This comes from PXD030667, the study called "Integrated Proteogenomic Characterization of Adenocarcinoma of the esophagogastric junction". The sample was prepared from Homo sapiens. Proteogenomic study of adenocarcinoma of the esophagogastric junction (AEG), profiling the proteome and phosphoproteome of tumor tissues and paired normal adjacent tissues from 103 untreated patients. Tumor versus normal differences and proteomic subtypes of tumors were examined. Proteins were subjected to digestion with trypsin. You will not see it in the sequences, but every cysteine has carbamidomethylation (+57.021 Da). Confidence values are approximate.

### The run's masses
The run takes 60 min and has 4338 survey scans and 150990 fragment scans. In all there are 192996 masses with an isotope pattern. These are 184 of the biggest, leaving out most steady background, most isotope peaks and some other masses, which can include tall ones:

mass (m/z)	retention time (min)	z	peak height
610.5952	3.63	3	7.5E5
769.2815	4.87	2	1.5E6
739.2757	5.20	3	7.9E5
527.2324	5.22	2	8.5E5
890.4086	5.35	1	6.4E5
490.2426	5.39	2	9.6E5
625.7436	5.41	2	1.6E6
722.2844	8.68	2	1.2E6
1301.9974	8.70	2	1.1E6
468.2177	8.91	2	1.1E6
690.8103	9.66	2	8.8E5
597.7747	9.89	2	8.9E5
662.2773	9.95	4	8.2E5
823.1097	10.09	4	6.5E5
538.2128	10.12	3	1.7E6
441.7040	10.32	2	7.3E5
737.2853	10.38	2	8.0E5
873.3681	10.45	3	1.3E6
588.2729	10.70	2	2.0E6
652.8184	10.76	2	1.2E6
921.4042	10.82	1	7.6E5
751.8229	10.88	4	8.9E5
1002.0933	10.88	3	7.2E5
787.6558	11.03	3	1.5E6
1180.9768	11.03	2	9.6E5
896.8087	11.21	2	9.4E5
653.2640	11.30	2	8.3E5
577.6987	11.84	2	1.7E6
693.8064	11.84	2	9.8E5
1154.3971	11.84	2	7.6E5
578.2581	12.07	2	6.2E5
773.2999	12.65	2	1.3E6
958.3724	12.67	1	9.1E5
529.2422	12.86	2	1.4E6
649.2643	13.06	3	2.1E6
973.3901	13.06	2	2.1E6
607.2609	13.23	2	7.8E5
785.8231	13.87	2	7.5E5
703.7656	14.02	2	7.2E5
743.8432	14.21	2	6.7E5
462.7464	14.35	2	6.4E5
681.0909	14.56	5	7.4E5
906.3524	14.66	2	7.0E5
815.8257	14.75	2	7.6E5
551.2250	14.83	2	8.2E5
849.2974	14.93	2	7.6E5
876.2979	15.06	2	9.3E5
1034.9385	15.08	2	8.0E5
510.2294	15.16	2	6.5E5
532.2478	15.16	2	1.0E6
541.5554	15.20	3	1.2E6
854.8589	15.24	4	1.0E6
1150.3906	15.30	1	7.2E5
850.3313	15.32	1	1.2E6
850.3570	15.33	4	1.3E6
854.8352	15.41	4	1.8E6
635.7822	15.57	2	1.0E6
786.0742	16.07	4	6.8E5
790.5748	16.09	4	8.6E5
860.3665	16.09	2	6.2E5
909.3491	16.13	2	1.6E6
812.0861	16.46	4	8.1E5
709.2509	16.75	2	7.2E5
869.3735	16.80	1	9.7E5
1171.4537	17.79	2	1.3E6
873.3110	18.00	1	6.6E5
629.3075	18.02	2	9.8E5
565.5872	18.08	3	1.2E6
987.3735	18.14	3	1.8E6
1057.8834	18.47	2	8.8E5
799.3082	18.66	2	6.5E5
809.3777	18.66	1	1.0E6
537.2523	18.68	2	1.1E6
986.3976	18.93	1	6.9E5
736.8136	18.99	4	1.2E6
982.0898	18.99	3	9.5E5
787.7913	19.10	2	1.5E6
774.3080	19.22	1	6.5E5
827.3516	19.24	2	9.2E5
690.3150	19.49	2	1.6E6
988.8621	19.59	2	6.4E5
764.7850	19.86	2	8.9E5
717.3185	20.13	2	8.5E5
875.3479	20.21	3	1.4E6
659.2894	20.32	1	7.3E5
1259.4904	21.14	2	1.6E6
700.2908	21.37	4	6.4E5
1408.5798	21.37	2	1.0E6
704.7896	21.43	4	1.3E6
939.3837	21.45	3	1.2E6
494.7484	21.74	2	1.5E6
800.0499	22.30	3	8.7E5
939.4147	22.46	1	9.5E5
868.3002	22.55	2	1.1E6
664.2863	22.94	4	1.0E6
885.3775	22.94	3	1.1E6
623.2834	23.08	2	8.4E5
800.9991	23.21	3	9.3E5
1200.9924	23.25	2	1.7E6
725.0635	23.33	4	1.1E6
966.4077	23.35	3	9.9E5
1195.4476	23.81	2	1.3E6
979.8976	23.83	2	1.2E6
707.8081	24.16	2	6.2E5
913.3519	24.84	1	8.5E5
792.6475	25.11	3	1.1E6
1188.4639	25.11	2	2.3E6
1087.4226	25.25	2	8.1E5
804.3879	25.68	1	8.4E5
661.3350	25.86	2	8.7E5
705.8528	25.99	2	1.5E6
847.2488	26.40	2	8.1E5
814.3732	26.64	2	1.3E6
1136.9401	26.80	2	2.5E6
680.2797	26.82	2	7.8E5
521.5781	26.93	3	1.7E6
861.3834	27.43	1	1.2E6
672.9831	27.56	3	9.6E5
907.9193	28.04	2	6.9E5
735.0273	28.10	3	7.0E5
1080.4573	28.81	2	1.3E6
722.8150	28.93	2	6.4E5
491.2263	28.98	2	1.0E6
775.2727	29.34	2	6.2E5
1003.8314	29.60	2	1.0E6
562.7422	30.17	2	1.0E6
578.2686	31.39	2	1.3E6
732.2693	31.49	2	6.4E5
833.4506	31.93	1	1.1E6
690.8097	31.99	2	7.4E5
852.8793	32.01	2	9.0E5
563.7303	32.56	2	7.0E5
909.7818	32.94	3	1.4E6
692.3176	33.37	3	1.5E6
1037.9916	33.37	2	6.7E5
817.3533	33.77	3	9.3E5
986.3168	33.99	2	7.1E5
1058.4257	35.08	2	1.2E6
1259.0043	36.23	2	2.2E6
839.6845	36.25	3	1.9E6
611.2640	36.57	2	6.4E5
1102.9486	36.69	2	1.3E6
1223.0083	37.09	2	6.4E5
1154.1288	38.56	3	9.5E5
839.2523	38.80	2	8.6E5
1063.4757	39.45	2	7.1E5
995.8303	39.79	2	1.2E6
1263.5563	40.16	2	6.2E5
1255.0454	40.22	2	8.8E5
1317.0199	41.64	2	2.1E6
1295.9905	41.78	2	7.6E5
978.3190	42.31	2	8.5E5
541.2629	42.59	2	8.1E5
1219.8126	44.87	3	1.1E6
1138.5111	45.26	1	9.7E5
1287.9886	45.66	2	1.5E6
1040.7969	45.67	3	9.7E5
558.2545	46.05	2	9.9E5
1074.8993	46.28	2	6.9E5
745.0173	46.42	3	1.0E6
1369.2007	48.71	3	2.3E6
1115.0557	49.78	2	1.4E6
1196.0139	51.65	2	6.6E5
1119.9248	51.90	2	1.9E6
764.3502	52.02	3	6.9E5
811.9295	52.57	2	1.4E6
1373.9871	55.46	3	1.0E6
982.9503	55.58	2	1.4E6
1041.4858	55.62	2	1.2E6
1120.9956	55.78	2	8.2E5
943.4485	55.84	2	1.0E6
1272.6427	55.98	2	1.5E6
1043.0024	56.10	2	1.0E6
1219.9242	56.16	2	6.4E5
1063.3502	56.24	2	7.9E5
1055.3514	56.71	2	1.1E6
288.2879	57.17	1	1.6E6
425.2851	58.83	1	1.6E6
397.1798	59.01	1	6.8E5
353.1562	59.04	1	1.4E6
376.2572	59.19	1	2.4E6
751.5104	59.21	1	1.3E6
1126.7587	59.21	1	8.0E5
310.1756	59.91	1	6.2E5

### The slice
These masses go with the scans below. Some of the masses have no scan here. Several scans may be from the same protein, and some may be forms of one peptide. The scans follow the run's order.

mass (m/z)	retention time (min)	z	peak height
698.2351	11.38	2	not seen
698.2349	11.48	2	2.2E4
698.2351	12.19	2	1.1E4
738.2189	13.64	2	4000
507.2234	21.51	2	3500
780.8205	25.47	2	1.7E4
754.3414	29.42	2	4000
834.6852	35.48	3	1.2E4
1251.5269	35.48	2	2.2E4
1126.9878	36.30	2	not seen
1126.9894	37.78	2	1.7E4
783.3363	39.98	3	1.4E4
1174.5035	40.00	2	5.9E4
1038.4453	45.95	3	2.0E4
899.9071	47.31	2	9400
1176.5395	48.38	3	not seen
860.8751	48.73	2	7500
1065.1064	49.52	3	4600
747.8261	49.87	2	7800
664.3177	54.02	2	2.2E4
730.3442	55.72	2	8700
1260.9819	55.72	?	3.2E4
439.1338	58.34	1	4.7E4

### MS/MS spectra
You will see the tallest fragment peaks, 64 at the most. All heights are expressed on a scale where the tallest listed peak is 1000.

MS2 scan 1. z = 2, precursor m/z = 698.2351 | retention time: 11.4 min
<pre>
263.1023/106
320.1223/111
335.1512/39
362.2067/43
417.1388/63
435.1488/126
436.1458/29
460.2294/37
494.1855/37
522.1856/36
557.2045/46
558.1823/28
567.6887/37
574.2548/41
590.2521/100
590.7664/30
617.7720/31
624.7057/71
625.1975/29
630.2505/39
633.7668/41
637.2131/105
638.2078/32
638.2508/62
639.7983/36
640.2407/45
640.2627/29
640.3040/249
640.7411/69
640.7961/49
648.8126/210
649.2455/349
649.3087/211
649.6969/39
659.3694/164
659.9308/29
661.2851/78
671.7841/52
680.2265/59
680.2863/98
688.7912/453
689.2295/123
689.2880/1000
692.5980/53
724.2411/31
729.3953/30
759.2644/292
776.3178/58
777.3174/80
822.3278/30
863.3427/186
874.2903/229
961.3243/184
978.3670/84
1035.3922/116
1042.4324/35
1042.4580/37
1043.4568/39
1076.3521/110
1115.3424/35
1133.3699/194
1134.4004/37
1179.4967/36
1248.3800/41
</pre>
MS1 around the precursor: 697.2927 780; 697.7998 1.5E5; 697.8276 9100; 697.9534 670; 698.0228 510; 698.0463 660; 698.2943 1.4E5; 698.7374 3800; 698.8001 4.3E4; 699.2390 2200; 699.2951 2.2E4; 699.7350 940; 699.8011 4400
Leading candidate: FDGDSDSDS(ph)QSR 0.50 / FDGDSDSDSQS(ph)R 0.50
Peak identities under the best match:
parent-H3PO4²⁺	649.2455
y6	759.2644
y7	874.2903
y10	1133.3699
y8-H3PO4	863.3427
y8	961.3243
b4	435.1488
parent-H2O²⁺	689.2295
y10-H3PO4	1035.3922
b3	320.1223
y9	1076.3521
b2	263.1023
b6	637.2131
y9-H3PO4	978.3670
y6-H3PO4	661.2851
y11²⁺	624.7057
b4-H2O	417.1388
y7-H3PO4	776.3178
y4	557.2045
y5-H3PO4	574.2548
a5	494.1855
b5	522.1856
b7	724.2411
y10-H2O²⁺	558.1823

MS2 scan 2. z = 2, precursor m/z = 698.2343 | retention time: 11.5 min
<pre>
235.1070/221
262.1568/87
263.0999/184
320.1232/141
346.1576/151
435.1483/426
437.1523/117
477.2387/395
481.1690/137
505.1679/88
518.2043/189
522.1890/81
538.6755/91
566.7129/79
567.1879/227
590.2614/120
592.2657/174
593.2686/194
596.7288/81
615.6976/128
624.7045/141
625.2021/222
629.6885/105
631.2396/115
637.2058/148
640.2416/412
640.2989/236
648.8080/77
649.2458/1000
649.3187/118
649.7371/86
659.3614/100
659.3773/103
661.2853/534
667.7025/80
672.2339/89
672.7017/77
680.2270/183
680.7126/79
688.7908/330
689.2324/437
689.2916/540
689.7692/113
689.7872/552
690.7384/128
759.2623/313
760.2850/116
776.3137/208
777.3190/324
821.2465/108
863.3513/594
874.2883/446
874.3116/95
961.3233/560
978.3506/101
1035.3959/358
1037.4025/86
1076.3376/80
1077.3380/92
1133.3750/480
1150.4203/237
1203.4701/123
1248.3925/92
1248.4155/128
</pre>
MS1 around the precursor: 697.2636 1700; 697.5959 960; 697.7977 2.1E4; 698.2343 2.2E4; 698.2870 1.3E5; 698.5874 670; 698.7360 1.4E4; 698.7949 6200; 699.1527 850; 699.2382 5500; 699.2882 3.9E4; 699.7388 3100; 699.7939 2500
Leading candidate: FDGDSDS(ph)DSQSR 0.98
Peak identities:
parent-H3PO4²⁺	649.2458
y8-H3PO4	863.3513
y8	961.3233
y6-H3PO4	661.2853
y10	1133.3750
y7	874.2883
parent-H2O²⁺	689.2324
b4	435.1483
y4	477.2387
y10-H3PO4	1035.3959
y6	759.2623
y11-H3PO4	1150.4203
y10²⁺	567.1879
a2	235.1070
y7-H3PO4	776.3137
y10-H3PO4²⁺	518.2043
b2	263.0999
y5	592.2657
b6	637.2058
b3	320.1232
y11²⁺	624.7045
y8²⁺	481.1690
y11-H2O²⁺	615.6976
b8-H3PO4	821.2465
y9 isotope	1077.3380
y11	1248.3925
y9²⁺	538.6755
y9	1076.3376

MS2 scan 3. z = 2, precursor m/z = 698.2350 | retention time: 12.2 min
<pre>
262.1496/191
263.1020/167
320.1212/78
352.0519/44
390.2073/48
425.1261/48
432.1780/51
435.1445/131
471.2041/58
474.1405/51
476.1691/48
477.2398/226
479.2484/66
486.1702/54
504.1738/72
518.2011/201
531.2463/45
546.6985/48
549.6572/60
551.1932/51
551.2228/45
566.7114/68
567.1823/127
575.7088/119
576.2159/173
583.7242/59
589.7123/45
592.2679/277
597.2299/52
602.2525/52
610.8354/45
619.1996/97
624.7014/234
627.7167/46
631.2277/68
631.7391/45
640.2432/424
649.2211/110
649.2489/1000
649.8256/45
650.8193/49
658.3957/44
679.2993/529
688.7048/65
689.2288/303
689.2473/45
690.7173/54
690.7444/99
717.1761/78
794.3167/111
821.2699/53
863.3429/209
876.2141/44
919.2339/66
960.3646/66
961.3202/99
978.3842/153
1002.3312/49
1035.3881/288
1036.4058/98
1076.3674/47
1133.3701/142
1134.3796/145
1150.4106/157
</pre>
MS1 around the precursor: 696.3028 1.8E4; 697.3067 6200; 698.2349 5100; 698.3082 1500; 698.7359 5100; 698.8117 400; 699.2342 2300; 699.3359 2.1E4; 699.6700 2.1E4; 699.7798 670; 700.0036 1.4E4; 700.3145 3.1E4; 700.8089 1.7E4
Same precursor as scan 2. A modification may sit on another residue here, which would move the fragments between the two sites. Shared peaks include that scan's b3, b4, y4, y5, y8, y10, y10²⁺ and y11²⁺.
Leading candidate: FDGDS(ph)DSDSQSR 0.99
Peak identities:
parent-H3PO4²⁺	649.2489
y6	679.2993
parent-H2O²⁺	689.2288
y10-H3PO4	1035.3881
y5	592.2679
y11²⁺	624.7014
y4	477.2398
y8-H3PO4	863.3429
y10-H3PO4²⁺	518.2011
y2	262.1496
b2	263.1020
y11-H3PO4	1150.4106
y9-H3PO4	978.3842
y10 isotope	1134.3796
y10	1133.3701
b4	435.1445
y10²⁺	567.1823
y11-H3PO4²⁺	575.7088
y7	794.3167
y8	961.3202
b6-H3PO4	619.1996
b3	320.1212
b6	717.1761
b5-H3PO4	504.1738
b8	919.2339
y8-H3PO4²⁺	432.1780
y3	390.2073

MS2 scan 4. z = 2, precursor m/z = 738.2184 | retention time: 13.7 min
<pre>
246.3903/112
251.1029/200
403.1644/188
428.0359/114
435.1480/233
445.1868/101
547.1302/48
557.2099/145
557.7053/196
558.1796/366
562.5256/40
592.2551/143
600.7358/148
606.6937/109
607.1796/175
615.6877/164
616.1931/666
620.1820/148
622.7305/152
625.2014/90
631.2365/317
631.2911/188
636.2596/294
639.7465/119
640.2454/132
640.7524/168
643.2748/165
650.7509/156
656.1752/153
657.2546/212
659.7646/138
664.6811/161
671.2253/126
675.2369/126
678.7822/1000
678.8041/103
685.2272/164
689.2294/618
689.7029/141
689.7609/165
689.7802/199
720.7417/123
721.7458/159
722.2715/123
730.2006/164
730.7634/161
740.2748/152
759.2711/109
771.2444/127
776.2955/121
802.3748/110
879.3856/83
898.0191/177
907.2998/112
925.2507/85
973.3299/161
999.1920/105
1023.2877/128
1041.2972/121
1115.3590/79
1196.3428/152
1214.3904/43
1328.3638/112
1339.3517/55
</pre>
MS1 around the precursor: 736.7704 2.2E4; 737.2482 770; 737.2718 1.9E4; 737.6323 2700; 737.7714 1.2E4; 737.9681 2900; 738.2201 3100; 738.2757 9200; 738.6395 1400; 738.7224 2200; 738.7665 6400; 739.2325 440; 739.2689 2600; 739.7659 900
Leading candidate: FDGDS(ph)DSDSQS(ph)R 0.45 / FDGDS(ph)DSDS(ph)QSR 0.35 / none of these 0.20
Peak identities under the best match:
parent-H3PO4²⁺	689.2294
y10-H3PO4²⁺	558.1796
b4	435.1480
y10²⁺	607.1796
y11-H3PO4²⁺	615.6877
y11²⁺	664.6811
y11-NH3²⁺	656.1752
y4	557.2099
y8-H2O	1023.2877
y8	1041.2972
y11	1328.3638
y6	759.2711
y10-H3PO4	1115.3590

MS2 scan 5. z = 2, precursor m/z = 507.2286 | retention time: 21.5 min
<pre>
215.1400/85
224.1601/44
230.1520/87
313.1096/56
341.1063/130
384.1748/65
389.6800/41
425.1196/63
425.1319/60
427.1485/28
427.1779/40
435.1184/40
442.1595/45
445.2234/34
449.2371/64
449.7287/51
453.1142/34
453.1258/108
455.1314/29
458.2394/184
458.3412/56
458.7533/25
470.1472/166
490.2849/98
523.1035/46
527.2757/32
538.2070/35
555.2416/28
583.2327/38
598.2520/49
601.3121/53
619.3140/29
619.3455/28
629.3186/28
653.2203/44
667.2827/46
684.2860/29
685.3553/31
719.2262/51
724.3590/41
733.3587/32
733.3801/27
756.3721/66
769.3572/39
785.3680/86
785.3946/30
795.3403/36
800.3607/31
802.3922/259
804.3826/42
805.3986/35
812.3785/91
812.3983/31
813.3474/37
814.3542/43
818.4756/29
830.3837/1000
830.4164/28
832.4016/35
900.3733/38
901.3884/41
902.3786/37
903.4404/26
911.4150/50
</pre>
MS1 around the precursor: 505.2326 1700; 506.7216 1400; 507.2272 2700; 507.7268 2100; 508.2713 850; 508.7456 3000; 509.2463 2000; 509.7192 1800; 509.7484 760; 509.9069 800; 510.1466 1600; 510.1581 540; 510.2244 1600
Leading candidate: not identified

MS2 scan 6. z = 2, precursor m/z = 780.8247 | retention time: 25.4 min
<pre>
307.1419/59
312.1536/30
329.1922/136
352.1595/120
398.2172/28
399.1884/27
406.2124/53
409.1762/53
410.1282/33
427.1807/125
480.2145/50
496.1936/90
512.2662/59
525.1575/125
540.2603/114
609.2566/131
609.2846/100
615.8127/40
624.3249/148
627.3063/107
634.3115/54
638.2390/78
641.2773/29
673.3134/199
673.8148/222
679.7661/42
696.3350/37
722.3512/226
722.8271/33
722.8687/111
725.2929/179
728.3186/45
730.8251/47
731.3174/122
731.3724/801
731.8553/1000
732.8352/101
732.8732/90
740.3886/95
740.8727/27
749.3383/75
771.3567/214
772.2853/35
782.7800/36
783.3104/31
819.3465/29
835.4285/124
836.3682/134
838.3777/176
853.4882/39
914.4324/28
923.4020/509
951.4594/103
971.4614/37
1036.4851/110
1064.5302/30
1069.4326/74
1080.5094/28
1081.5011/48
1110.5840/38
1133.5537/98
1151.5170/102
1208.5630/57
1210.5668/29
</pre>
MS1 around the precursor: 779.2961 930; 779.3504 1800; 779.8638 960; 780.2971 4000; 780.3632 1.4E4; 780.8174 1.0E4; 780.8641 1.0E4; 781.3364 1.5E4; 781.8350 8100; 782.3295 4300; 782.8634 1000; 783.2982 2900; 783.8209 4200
Leading candidate: S(ph)LEDISSDSSNQAK 0.90
Peak identities:
y9	923.4020
y8	836.3682
b4	525.1575
b4-H3PO4	427.1807
b5-H3PO4	540.2603
y10	1036.4851
y11	1151.5170
b5	638.2390
y7	749.3383
y6	634.3115
b3	410.1282
b3-H3PO4	312.1536
y8-NH3	819.3465

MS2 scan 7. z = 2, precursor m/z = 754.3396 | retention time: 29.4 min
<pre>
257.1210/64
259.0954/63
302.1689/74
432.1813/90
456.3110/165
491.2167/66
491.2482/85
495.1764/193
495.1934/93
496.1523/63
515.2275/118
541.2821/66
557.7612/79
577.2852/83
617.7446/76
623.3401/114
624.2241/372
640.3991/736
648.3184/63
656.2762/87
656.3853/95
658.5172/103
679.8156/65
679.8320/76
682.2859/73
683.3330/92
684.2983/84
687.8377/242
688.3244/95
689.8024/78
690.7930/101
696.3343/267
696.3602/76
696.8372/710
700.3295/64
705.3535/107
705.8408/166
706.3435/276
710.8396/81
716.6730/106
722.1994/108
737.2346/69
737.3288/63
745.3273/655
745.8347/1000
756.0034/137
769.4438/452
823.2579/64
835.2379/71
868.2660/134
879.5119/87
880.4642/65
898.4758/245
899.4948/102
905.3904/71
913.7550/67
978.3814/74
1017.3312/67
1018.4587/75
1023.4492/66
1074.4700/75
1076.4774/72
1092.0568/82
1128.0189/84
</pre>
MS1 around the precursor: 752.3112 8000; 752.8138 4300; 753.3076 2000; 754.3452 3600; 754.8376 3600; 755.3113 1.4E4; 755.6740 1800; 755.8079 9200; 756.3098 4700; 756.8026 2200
Leading candidate: QQGS(ph)EEEPSPVLK 0.90
Peak identities:
parent-NH3²⁺	745.8347
y6	640.3991
parent-H2O²⁺	745.3273
y7	769.4438
y8	898.4758
y4	456.3110
b7	868.2660
b6-NH3	722.1994
parent-H3PO4²⁺	705.3535
y11-H3PO4²⁺	577.2852
y8-H2O	880.4642
b2	257.1210

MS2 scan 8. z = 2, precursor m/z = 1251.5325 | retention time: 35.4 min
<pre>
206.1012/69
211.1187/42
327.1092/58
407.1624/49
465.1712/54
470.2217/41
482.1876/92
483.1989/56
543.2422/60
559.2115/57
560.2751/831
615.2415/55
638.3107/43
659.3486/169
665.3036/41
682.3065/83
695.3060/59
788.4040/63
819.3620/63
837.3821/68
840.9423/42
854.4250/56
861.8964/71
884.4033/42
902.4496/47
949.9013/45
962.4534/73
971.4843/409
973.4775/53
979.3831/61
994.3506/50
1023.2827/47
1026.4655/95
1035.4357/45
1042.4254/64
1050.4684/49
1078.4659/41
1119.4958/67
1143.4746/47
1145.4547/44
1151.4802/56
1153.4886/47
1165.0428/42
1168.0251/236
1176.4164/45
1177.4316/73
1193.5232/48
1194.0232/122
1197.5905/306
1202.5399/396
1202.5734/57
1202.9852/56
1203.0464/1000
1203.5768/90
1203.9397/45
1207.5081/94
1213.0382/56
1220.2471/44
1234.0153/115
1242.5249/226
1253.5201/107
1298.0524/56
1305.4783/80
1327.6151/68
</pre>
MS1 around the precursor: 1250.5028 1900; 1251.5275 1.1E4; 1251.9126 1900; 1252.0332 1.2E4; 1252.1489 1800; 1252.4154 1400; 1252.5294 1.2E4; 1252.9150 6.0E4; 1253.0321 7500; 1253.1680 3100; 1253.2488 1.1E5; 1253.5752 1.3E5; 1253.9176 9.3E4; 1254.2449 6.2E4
Leading candidate: S(ph)PADELSHCVEPEPSQVPGGSSR 0.99
Peak identities:
parent-H3PO4²⁺ isotope	1203.0464
y6	560.2751
y10	971.4843
parent-H3PO4²⁺	1202.5399
y12	1197.5905
y22²⁺	1168.0251
parent-H2O²⁺	1242.5249
y7	659.3486
y19²⁺	1026.4655
b11-H3PO4	1207.5081
b5-H3PO4	482.1876
b7-H3PO4	682.3065
b11	1305.4783
y16²⁺	861.8964
y21²⁺	1119.4958
b8-H3PO4	819.3620
b9-H3PO4	979.3831
y6-NH3	543.2422
b10	1176.4164
PEPSQV internal	638.3107
b10-H3PO4	1078.4659

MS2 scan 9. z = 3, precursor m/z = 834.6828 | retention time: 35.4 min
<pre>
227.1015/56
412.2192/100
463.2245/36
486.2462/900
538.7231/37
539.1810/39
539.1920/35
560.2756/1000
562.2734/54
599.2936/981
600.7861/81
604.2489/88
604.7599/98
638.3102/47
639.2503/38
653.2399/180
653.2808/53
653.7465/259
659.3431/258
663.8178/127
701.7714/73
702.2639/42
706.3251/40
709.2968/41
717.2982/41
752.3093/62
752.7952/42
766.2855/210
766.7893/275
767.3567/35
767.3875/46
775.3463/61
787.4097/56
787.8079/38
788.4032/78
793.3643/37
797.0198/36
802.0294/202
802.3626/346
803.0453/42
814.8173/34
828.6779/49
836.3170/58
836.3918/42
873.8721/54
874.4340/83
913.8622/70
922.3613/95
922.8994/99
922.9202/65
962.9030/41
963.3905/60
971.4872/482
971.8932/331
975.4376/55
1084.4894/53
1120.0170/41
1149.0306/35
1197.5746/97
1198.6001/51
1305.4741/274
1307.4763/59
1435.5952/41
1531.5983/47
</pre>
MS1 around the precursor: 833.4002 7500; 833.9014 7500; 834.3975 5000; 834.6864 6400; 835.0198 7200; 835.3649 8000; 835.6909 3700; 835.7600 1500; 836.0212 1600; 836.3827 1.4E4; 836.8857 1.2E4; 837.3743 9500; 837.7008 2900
The same neutral mass as scan 8, in a different charge state and at about the same time. Recurring here: that scan's b11, y6, y7, y10 and y12.
Leading candidate: S(ph)PADELSHCVEPEPSQVPGGSSR 0.85 / SPADELS(ph)HCVEPEPSQVPGGSSR 0.10
Peak identities under the best match:
y6	560.2756
y12²⁺	599.2936
y10²⁺	486.2462
y10	971.4872
parent-H3PO4³⁺ isotope	802.3626
b17²⁺	971.8932
b13²⁺ isotope	766.7893
b11	1305.4741
b11²⁺ isotope	653.7465
y7	659.3431
b13²⁺	766.2855
parent-H3PO4³⁺	802.0294
b11²⁺	653.2399
y13²⁺	663.8178
PSQV internal	412.2192
b17-H3PO4²⁺	922.8994
y12	1197.5746
b16²⁺	922.3613
b11-H3PO4²⁺	604.2489
y9	874.4340
b12²⁺	701.7714
b17-NH3²⁺	963.3905
y8	787.4097
EP internal	227.1015
parent-H2O³⁺	828.6779
PEPSQV internal	638.3102
b13-H3PO4²⁺	717.2982
y15²⁺	793.3643
y5	463.2245
b9²⁺	539.1920
b14²⁺	814.8173

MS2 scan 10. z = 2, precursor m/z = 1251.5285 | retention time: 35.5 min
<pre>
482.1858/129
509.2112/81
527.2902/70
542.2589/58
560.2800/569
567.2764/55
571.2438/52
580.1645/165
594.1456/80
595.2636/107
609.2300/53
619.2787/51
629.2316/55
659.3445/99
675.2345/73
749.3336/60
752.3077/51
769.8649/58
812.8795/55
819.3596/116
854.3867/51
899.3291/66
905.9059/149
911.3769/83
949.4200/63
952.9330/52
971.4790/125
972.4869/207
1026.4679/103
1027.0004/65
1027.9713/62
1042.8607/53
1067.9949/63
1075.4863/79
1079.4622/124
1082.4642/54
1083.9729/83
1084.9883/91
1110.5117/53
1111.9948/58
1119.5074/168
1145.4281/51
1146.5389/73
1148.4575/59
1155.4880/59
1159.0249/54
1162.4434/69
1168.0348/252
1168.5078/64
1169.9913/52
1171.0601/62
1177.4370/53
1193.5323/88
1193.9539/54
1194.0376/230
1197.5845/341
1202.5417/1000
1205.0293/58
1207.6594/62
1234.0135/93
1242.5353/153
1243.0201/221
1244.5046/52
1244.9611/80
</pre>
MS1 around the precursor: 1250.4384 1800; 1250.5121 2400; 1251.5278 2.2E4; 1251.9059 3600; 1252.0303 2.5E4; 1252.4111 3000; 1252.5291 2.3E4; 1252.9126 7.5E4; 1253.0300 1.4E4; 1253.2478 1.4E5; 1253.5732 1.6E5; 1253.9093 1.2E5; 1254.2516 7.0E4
The same precursor as scan 8 and at about the same time. Recurring here: that scan's y6, y7, y10, y12, y19²⁺, y21²⁺ and y22²⁺.
Leading candidate: S(ph)PADELSHCVEPEPSQVPGGSSR 0.99
Peak identities:
parent-H3PO4²⁺	1202.5417
y6	560.2800
y12	1197.5845
y22²⁺	1168.0348
parent-NH3²⁺	1243.0201
y21²⁺	1119.5074
b5	580.1645
parent-H2O²⁺	1242.5353
b5-H3PO4	482.1858
y10	971.4790
b8-H3PO4	819.3596
b6-H3PO4	595.2636
y19²⁺	1026.4679
y7	659.3445
y20²⁺	1083.9729
y20-NH3²⁺	1075.4863
b6-H2O	675.2345
b8-H2O	899.3291
b22-H2O²⁺	1155.4880
y6-H2O	542.2589
y22-H2O²⁺	1159.0249
y21-H2O²⁺	1110.5117
y18-H2O²⁺	952.9330

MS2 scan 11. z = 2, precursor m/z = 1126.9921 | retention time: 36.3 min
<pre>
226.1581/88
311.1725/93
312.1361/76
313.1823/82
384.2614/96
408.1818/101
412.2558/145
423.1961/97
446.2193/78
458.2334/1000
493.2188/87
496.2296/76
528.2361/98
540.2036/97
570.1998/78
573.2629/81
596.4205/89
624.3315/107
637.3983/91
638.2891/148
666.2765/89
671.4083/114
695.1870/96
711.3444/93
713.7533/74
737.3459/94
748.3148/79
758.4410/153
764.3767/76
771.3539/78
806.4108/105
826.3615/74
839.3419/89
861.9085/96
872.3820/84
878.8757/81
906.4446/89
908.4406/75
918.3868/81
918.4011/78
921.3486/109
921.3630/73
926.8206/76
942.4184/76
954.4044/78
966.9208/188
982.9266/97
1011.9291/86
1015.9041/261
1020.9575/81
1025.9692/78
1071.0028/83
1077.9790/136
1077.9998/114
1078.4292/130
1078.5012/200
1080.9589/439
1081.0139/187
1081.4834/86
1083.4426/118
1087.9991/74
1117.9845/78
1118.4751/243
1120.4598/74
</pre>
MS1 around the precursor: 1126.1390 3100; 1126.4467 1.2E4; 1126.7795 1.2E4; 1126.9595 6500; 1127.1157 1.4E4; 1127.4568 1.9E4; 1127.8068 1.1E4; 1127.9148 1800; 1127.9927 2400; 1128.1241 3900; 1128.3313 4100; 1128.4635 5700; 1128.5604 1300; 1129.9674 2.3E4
Leading candidate: KPSVPDSASPADDS(ph)FVDPGER 0.50 / KPSVPDSAS(ph)PADDSFVDPGER 0.25 / KPSVPDS(ph)ASPADDSFVDPGER 0.15
Peak identities under the best match:
y4	458.2334
parent-NH3²⁺	1118.4751
parent-H3PO4²⁺ isotope	1078.5012
b4	412.2558
parent-H3PO4²⁺	1077.9998
b6	624.3315
a4	384.2614
b2	226.1581
y17-H3PO4²⁺	872.3820
b3	313.1823
y5	573.2629
parent-H2O²⁺	1117.9845
y17²⁺	921.3630

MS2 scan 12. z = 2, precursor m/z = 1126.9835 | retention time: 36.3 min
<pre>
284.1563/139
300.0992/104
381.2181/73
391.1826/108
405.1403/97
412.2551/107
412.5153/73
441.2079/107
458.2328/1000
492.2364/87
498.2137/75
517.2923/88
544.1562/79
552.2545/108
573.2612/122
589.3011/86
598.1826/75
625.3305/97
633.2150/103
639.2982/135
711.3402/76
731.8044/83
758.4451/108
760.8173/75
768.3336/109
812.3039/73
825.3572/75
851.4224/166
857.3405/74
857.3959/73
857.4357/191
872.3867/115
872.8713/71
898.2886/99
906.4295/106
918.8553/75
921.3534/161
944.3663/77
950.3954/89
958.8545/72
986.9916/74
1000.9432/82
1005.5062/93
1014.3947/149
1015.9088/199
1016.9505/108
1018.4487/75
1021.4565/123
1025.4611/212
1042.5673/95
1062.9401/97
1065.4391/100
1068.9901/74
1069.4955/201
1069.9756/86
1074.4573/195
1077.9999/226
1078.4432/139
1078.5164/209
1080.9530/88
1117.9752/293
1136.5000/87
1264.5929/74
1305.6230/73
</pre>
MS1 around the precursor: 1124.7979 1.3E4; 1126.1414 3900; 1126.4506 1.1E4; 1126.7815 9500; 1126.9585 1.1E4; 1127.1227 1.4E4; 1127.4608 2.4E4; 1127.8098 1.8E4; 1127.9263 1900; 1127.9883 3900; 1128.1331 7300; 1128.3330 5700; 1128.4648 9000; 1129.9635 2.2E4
Leading candidate: KPSVPDSAS(ph)PADDSFVDPGER 0.75 / KPSVPDS(ph)ASPADDSFVDPGER 0.15
Peak identities under the best match:
y4	458.2328
parent-H2O²⁺	1117.9752
parent-H3PO4²⁺	1077.9999
b9-H3PO4	851.4224
y9	1021.4565
y5	573.2612
y4-NH3	441.2079
b4	412.2551
y8	906.4295
y20²⁺	1062.9401

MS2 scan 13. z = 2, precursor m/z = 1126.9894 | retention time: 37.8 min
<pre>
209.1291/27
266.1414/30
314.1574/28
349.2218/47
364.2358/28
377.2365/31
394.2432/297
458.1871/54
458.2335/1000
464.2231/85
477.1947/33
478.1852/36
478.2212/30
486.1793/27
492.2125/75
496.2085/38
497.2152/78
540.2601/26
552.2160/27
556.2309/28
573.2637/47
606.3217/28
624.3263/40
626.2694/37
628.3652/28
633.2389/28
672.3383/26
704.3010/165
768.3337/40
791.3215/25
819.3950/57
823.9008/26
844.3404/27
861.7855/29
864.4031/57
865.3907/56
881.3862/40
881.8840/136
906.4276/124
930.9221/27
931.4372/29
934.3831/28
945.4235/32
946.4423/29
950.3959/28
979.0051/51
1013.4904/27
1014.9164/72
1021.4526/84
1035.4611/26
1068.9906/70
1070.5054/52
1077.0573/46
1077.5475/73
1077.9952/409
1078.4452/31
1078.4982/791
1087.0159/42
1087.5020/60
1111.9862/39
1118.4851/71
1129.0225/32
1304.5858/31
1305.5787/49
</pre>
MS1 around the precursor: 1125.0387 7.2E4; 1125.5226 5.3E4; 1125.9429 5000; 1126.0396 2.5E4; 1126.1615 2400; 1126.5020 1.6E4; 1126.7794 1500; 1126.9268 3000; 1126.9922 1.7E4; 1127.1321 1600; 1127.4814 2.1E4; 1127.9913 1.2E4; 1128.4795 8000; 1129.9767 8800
Leading candidate: KPS(ph)VPDSASPADDSFVDPGER 0.90
Peak identities:
y4	458.2335
parent-H3PO4²⁺ isotope	1078.4982
parent-H3PO4²⁺	1077.9952
b4-H3PO4	394.2432
b6	704.3010
y8	906.4276
a4	464.2231
y9	1021.4526
b4	492.2125
parent-NH3²⁺	1118.4851
y7	819.3950
PDSAS internal	458.1871
y12 isotope	1305.5787
y5	573.2637
y17²⁺	881.3862
y12	1304.5858
b6-H3PO4	606.3217
y5-NH3	556.2309
b2-NH3	209.1291
PADDS internal	486.1793
y18²⁺	930.9221
y6	672.3383
b7	791.3215

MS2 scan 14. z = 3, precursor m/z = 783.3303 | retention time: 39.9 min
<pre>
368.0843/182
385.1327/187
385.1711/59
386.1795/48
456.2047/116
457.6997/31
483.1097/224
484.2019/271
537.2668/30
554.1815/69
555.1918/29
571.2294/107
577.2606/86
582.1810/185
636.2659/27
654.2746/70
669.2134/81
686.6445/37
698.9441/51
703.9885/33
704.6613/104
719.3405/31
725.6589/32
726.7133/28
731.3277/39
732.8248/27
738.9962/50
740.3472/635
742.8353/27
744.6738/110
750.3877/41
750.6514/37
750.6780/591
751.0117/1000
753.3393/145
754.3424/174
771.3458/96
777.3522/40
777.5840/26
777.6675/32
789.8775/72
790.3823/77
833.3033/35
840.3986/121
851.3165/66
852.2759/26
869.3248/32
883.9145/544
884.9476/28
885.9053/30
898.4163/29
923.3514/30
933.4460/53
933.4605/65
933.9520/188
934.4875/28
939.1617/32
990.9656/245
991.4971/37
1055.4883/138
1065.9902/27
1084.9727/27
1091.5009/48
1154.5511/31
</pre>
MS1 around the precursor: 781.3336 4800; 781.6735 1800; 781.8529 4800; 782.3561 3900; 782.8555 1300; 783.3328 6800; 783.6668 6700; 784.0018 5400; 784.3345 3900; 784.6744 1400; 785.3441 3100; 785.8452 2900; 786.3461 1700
Leading candidate: S(ph)AEDVSTVPTQPDNPFSHPDK 0.90
Peak identities:
parent-H3PO4³⁺ isotope	751.0117
y13²⁺	740.3472
parent-H3PO4³⁺	750.6780
y16²⁺	883.9145
b5-H3PO4	484.2019
y18²⁺	990.9656
b4	483.1097
b4-H3PO4	385.1327
b5	582.1810
b3	368.0843
y19²⁺	1055.4883
y15²⁺	840.3986
b6-H3PO4	571.2294
b8-H3PO4	771.3458
y10²⁺	577.2606
b6	669.2134
y14²⁺ isotope	790.3823
y14²⁺	789.8775
a5	554.1815
b8-H2O	851.3165
y17²⁺	933.4605
parent-H2O³⁺	777.3522
y13-H2O²⁺	731.3277
y19³⁺	703.9885
b8	869.3248
parent-NH3³⁺	777.6675

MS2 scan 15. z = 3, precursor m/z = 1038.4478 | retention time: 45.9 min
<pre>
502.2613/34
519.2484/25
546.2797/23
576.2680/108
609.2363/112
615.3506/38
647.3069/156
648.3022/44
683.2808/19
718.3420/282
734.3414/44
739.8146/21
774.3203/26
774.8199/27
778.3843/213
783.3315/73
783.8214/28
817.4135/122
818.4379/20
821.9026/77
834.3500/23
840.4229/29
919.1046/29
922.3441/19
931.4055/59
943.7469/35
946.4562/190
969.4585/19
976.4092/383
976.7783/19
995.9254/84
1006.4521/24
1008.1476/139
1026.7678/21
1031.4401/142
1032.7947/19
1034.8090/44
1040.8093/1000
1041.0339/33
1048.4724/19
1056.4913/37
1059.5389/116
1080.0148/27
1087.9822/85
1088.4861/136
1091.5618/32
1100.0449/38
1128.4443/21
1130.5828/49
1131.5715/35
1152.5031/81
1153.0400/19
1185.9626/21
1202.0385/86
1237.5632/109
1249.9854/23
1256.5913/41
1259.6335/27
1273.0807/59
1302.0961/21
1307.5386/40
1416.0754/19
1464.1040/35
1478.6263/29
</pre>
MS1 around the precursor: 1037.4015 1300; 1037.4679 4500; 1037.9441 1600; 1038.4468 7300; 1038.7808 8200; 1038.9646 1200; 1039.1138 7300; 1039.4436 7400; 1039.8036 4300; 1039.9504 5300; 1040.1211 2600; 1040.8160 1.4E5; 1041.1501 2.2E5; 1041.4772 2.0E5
Leading candidate: SVPAFLQDESDDRETDT(ph)ASESSYQLSR 0.30 / SVPAFLQDES(ph)DDRETDTASESSYQLSR 0.25 / SVPAFLQDESDDRET(ph)DTASESSYQLSR 0.15 / SVPAFLQDESDDRETDTAS(ph)ESSYQLSR 0.10 / none of these 0.20
Peak identities under the best match:
y25³⁺	976.4092
b6	615.3506
y9	1056.4913
y25²⁺	1464.1040
b5	502.2613
y7	840.4229
y21²⁺	1249.9854
y20²⁺	1185.9626
y19²⁺	1128.4443
y8	969.4585

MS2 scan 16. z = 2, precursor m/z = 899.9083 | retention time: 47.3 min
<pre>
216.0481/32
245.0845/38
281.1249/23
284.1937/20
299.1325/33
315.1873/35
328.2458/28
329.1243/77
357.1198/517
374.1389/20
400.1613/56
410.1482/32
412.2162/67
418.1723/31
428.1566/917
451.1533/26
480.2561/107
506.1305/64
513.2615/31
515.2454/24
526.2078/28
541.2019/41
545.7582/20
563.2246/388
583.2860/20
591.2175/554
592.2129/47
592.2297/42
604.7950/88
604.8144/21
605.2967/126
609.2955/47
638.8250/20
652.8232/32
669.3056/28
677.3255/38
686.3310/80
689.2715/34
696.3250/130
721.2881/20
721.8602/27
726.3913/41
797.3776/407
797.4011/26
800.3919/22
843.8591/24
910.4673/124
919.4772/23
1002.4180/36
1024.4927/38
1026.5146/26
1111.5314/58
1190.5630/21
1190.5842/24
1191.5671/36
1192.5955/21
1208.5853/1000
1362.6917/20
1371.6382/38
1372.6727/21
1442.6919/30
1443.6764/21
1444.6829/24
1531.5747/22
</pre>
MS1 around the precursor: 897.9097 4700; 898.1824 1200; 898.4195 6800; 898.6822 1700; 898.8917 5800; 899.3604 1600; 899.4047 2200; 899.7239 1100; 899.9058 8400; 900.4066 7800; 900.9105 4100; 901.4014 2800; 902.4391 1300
Leading candidate: IY(ph)AYPSNITSETGFR 0.99
Peak identities:
y11	1208.5853
b3	428.1566
b4	591.2175
b2	357.1198
y7	797.3776
a4	563.2246
y6	696.3250
y11²⁺ isotope	605.2967
y8	910.4673
y4	480.2561
y11²⁺	604.7950
y12²⁺	686.3310
a2	329.1243
PSNI internal	412.2162
y10	1111.5314
a3	400.1613
y5	609.2955
y12-H2O²⁺	677.3255
y12	1371.6382
y9	1024.4927
y11-NH3	1191.5671
b8	1002.4180
PSN internal	299.1325
b3-H2O	410.1482
PSNIT internal	513.2615
y13	1442.6919
y13²⁺	721.8602
y11-H2O	1190.5842
PSN-H2O internal	281.1249

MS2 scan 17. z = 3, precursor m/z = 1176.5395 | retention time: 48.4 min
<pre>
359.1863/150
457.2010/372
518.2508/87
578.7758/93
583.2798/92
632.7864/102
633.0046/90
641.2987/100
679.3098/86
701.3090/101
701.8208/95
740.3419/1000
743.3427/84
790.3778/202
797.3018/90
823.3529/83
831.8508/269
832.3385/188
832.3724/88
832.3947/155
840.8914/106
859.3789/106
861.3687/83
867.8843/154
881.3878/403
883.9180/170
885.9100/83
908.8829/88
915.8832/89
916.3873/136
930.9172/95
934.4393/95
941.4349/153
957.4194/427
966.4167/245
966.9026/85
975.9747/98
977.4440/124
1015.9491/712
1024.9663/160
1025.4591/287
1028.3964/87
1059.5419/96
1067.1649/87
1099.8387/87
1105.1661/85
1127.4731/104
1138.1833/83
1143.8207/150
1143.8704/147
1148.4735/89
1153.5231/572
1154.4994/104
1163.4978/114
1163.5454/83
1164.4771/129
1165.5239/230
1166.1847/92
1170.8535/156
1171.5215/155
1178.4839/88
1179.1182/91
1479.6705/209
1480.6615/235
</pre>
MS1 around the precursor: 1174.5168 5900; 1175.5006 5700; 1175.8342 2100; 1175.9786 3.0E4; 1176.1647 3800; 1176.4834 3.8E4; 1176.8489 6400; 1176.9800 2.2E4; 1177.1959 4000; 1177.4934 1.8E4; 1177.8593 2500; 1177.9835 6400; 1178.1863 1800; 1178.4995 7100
Leading candidate: VDNQPEELVRS(ph)AEDVSTVPTQPDNPFSHPDK 0.90
Peak identities:
y13²⁺	740.3419
b18-H2O²⁺	1015.9491
y10	1153.5231
b15²⁺	881.3878
b4	457.2010
b18²⁺ isotope	1025.4591
b14²⁺	831.8508
b17-H2O²⁺	966.4167
y13 isotope	1480.6615
y13	1479.6705
y16²⁺	883.9180
b18²⁺	1024.9663
parent-NH3³⁺	1170.8535
b15-H3PO4²⁺	832.3947
y8	941.4349
y3	359.1863
parent-H3PO4³⁺	1143.8704
b16-NH3²⁺	916.3873
y11-NH3²⁺	632.7864
b12-NH3²⁺	701.3090
y11²⁺	641.2987
b18-H3PO4²⁺	975.9747
y5	583.2798
b16-H2O²⁺	915.8832
b17-NH3²⁺	966.9026
y29³⁺	1105.1661
b14-NH3²⁺	823.3529
b10-NH3	1163.5454

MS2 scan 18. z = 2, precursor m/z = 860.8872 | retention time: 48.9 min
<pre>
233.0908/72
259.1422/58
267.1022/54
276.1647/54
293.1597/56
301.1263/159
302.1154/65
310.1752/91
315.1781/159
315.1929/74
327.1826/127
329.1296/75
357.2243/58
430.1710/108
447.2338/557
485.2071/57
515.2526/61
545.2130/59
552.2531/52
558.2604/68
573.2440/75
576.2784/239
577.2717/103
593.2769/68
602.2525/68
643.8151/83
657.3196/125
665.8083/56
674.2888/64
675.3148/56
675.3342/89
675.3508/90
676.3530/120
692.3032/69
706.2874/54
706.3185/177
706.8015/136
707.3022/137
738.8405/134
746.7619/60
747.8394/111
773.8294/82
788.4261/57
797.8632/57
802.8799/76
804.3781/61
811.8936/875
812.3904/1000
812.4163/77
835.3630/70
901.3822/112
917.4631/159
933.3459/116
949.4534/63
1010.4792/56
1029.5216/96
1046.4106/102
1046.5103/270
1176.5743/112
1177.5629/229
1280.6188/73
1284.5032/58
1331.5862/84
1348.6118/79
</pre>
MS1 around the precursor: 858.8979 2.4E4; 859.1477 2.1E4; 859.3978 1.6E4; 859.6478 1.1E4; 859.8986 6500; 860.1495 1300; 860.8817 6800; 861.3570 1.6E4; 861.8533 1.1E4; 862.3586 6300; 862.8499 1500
Leading candidate: KFS(ph)TMEELVEHYK 0.65 / KFST(ph)MEELVEHYK 0.35
Peak identities under the best match:
parent-H3PO4²⁺ isotope	812.3904
parent-H3PO4²⁺	811.8936
y3	447.2338
y8	1046.5103
y4	576.2784
y9	1177.5629
b6-H3PO4	706.3185
HY internal	301.1263
y7	917.4631
b12-H3PO4²⁺	738.8405
b11-H3PO4²⁺	657.3196
b7	933.3459
b10-H3PO4	1176.5743
y12-H3PO4²⁺	747.8394
EHY internal	430.1710
b5-H3PO4	577.2717
b8	1046.4106
y2	310.1752
y5	675.3508
b9²⁺	573.2440
b7-H3PO4	835.3630
y4-H2O	558.2604
y8-NH3²⁺	515.2526
b2-NH3	259.1422
y6	788.4261

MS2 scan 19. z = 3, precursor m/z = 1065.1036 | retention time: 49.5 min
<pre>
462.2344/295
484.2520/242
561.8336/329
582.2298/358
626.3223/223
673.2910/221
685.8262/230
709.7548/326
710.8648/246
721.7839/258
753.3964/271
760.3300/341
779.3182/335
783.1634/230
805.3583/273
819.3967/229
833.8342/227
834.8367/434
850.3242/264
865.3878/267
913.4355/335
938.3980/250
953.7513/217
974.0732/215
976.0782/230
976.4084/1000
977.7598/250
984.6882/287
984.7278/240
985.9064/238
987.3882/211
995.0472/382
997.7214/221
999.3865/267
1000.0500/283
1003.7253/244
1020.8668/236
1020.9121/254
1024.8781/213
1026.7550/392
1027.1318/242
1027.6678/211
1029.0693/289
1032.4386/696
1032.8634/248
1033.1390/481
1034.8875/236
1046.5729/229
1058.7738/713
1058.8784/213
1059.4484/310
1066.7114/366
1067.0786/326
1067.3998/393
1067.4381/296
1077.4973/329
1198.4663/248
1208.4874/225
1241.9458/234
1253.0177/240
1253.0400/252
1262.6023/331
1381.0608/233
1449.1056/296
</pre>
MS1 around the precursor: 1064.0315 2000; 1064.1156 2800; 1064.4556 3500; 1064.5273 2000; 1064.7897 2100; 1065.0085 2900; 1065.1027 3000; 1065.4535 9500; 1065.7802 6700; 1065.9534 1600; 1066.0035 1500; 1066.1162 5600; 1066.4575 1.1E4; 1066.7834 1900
Leading candidate: S(ph)VPAFLQDESDDRETDTASES(ph)SYQLSR 0.15 / S(ph)VPAFLQDESDDRETDTAS(ph)ESSYQLSR 0.15 / S(ph)VPAFLQDES(ph)DDRETDTASESSYQLSR 0.10 / S(ph)VPAFLQDESDDRETDT(ph)ASESSYQLSR 0.05 / none of these 0.55
Peak identities under the best match:
y25³⁺	976.4084
parent-H3PO4³⁺	1032.4386
b5	582.2298
b9	1067.4381
b7-H2O	805.3583
y6	753.3964
b18-NH3²⁺	1020.9121
b8	938.3980
b5-H3PO4	484.2520

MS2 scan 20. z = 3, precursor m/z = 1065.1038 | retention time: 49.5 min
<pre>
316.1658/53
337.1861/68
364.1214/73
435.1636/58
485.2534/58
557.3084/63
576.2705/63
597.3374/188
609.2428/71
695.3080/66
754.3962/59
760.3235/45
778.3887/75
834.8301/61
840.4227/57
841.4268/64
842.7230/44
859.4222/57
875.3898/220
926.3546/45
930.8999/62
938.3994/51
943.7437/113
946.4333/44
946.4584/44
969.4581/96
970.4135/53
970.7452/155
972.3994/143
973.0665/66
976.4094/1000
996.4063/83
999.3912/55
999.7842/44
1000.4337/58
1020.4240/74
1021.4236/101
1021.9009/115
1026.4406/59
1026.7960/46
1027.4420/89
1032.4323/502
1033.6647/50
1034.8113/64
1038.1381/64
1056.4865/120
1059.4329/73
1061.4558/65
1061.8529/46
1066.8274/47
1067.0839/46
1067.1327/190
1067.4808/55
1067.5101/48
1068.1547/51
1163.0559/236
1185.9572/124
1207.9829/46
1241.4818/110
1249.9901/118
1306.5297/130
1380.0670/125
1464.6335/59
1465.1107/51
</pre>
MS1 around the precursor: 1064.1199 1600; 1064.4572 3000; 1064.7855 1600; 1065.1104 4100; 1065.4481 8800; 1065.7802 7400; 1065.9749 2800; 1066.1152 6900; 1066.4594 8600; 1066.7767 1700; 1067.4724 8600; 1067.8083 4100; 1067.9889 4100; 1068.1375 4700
Leading candidate: S(ph)VPAFLQDES(ph)DDRETDTASESSYQLSR 0.45 / S(ph)VPAFLQDESDDRET(ph)DTASESSYQLSR 0.20 / S(ph)VPAFLQDESDDRETDT(ph)ASESSYQLSR 0.20
Peak identities under the best match:
y25³⁺	976.4094
parent-H3PO4³⁺	1032.4323
b6-H3PO4	597.3374
y22²⁺	1306.5297
y23²⁺	1380.0670
y20²⁺	1185.9572
y9	1056.4865
y21²⁺	1249.9901
y21-NH3²⁺	1241.4818
y8	969.4581
b18-H3PO4²⁺	1020.4240
b3	364.1214
parent-NH3³⁺	1059.4329
b4-H3PO4	337.1861
b6	695.3080
PAFLQ internal	557.3084
y26-H3PO4²⁺	1464.6335
b4	435.1636
y7	840.4227
PAF internal	316.1658
b8	938.3994

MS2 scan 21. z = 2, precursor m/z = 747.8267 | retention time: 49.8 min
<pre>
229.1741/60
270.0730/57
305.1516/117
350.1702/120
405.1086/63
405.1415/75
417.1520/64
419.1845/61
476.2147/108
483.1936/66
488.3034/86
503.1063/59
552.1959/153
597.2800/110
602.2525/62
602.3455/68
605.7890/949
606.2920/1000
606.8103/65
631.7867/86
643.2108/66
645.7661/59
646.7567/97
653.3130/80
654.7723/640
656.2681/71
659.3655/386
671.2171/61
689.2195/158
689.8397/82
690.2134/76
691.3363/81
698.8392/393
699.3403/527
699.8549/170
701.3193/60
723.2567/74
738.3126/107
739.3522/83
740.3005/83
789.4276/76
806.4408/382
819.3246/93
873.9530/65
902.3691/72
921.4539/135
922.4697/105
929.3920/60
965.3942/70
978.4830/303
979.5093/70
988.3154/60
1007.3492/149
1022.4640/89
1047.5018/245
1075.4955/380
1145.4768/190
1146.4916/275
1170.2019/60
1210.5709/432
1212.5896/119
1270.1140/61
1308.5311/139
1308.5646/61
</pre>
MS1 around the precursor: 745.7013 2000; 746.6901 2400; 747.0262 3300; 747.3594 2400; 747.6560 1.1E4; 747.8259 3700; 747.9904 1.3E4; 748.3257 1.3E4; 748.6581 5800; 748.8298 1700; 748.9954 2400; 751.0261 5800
Leading candidate: SVYS(ph)GDFGNLEVK 0.99
Peak identities:
y11-H3PO4²⁺ isotope	606.2920
y11-H3PO4²⁺	605.7890
y11²⁺	654.7723
parent-H3PO4²⁺ isotope	699.3403
y11-H3PO4	1210.5709
parent-H3PO4²⁺	698.8392
y6	659.3655
y7	806.4408
y9	978.4830
y10-H3PO4	1047.5018
y10	1145.4768
b6	689.2195
b9	1007.3492
y8	921.4539
b3	350.1702
b5-H3PO4	476.2147
b7-H3PO4	738.3126
b10-H3PO4	1022.4640
y4	488.3034
y7-NH3	789.4276
y5	602.3455
b6-H2O	671.2171
y11	1308.5646
b4-H3PO4	419.1845
y11-H2O²⁺	645.7661

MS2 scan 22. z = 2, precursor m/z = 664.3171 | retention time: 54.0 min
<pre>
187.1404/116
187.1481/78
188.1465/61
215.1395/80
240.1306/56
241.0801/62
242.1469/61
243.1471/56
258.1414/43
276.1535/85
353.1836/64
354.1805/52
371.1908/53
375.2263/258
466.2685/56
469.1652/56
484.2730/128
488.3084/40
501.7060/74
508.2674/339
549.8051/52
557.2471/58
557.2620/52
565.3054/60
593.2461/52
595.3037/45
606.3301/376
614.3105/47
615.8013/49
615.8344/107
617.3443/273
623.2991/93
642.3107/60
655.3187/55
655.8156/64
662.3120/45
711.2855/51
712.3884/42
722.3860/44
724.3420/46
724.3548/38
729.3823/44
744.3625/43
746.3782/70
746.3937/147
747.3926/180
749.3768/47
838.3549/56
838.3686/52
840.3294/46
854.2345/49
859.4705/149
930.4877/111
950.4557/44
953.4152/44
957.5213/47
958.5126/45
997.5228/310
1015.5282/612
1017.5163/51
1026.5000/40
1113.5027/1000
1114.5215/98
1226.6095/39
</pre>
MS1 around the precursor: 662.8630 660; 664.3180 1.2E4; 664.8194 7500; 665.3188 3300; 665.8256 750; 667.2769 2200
Leading candidate: TISS(ph)LEEIVEK 0.70 / TIS(ph)SLEEIVEK 0.30
Peak identities under the best match:
y9	1113.5027
y9-H3PO4	1015.5282
y9-H3PO4²⁺	508.2674
y5	617.3443
y3	375.2263
y7	859.4705
y6	746.3937
b5-H3PO4	484.2730
a2	187.1404
y2	276.1535
b2	215.1395
parent-NH3²⁺	655.8156
b4	469.1652
parent-H2O²⁺	655.3187
b4-H3PO4	371.1908
y9²⁺	557.2620
b6	711.2855
b7	840.3294
b8	953.4152
y2-H2O	258.1414
y4	488.3084
y10	1226.6095

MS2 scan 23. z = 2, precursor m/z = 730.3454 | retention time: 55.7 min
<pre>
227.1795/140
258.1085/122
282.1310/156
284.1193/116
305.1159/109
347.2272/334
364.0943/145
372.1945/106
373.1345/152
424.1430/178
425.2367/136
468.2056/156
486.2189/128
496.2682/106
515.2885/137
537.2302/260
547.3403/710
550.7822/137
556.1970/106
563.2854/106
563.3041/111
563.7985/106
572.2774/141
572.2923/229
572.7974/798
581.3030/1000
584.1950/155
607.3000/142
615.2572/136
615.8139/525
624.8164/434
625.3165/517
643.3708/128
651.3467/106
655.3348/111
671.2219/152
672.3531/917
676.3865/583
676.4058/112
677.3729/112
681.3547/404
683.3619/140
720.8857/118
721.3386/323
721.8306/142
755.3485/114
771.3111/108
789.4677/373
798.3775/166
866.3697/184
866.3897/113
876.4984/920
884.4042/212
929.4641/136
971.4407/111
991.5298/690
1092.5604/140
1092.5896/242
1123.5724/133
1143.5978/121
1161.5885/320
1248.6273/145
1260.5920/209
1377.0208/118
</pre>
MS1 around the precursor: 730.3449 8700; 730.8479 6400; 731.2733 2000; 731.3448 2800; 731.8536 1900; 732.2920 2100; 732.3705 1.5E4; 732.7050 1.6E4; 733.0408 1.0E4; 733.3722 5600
Leading candidate: LSS(ph)TDSLESLLSK 0.85 / LS(ph)STDSLESLLSK 0.05
Peak identities under the best match:
y11-H3PO4²⁺	581.3030
y8	876.4984
y5	547.3403
y9	991.5298
y6	676.3865
y12-H3PO4²⁺ isotope	625.3165
y12-H3PO4²⁺	624.8164
parent-H3PO4²⁺	681.3547
y7	789.4677
y3	347.2272
parent-H2O²⁺	721.3386
y11-H3PO4	1161.5885
y10	1092.5896
b5	584.1950
b6	671.2219
y12-H3PO4	1248.6273
parent-NH3²⁺	721.8306
b5-H3PO4	486.2189
y9²⁺	496.2682
a5	556.1970

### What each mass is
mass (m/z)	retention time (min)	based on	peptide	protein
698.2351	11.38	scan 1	FDGDSDSDS(ph)QSR (site uncertain)	CCKBR
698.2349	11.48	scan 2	FDGDSDS(ph)DSQSR	CCKBR
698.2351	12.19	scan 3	FDGDS(ph)DSDSQSR	CCKBR
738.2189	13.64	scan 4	FDGDS(ph)DSDSQS(ph)R (only a guess)	CCKBR, if the peptide is right
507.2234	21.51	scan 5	unknown	-
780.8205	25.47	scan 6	S(ph)LEDISSDSSNQAK	SYTL2
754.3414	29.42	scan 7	QQGS(ph)EEEPSPVLK	SYTL2
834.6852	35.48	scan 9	S(ph)PADELSHCVEPEPSQVPGGSSR (site uncertain)	SYTL2
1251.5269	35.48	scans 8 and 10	S(ph)PADELSHCVEPEPSQVPGGSSR	SYTL2
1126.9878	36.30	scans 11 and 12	KPSVPDSAS(ph)PADDSFVDPGER (site uncertain)	NCK1
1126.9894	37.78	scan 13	KPS(ph)VPDSASPADDSFVDPGER	NCK1
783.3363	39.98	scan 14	S(ph)AEDVSTVPTQPDNPFSHPDK	SYTL2
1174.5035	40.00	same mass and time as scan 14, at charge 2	S(ph)AEDVSTVPTQPDNPFSHPDK	SYTL2
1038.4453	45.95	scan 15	SVPAFLQDESDDRETDT(ph)ASESSYQLSR (site uncertain)	SYTL2
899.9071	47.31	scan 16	IY(ph)AYPSNITSETGFR	TMEM192
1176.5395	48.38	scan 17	VDNQPEELVRS(ph)AEDVSTVPTQPDNPFSHPDK	SYTL2
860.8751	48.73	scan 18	KFS(ph)TMEELVEHYK (site uncertain)	NCK1
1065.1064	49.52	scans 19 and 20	S(ph)VPAFLQDES(ph)DDRETDTASESSYQLSR (site uncertain)	SYTL2
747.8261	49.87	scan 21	SVYS(ph)GDFGNLEVK	SYTL2
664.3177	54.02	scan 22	TISS(ph)LEEIVEK (site uncertain)	TMEM192
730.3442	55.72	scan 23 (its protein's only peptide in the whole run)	LSS(ph)TDSLESLLSK (site uncertain)	HBS1L (rests on one peptide)
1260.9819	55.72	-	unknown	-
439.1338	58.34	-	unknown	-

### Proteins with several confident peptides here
- Scans 6, 7, 8, 9, 10, 14, 15, 17, 20 and 21: 7 peptides of Synaptotagmin-like protein 2 (SYTL2, Q9HCH5). These scans cover residues 460-482, 485-497, 511-555, 562-588 and 617-629 of its 934 residues. Scan 19 may belong here too.
- Scans 11, 12, 13 and 18: 2 peptides of SH2/SH3 adapter protein NCK1 (NCK1, P16333). These scans cover residues 83-103 and 345-357 of its 377 residues.
- Scans 16 and 22: 2 peptides of Transmembrane protein 192 (TMEM192, Q8IY95). These scans cover residues 212-237 of its 271 residues.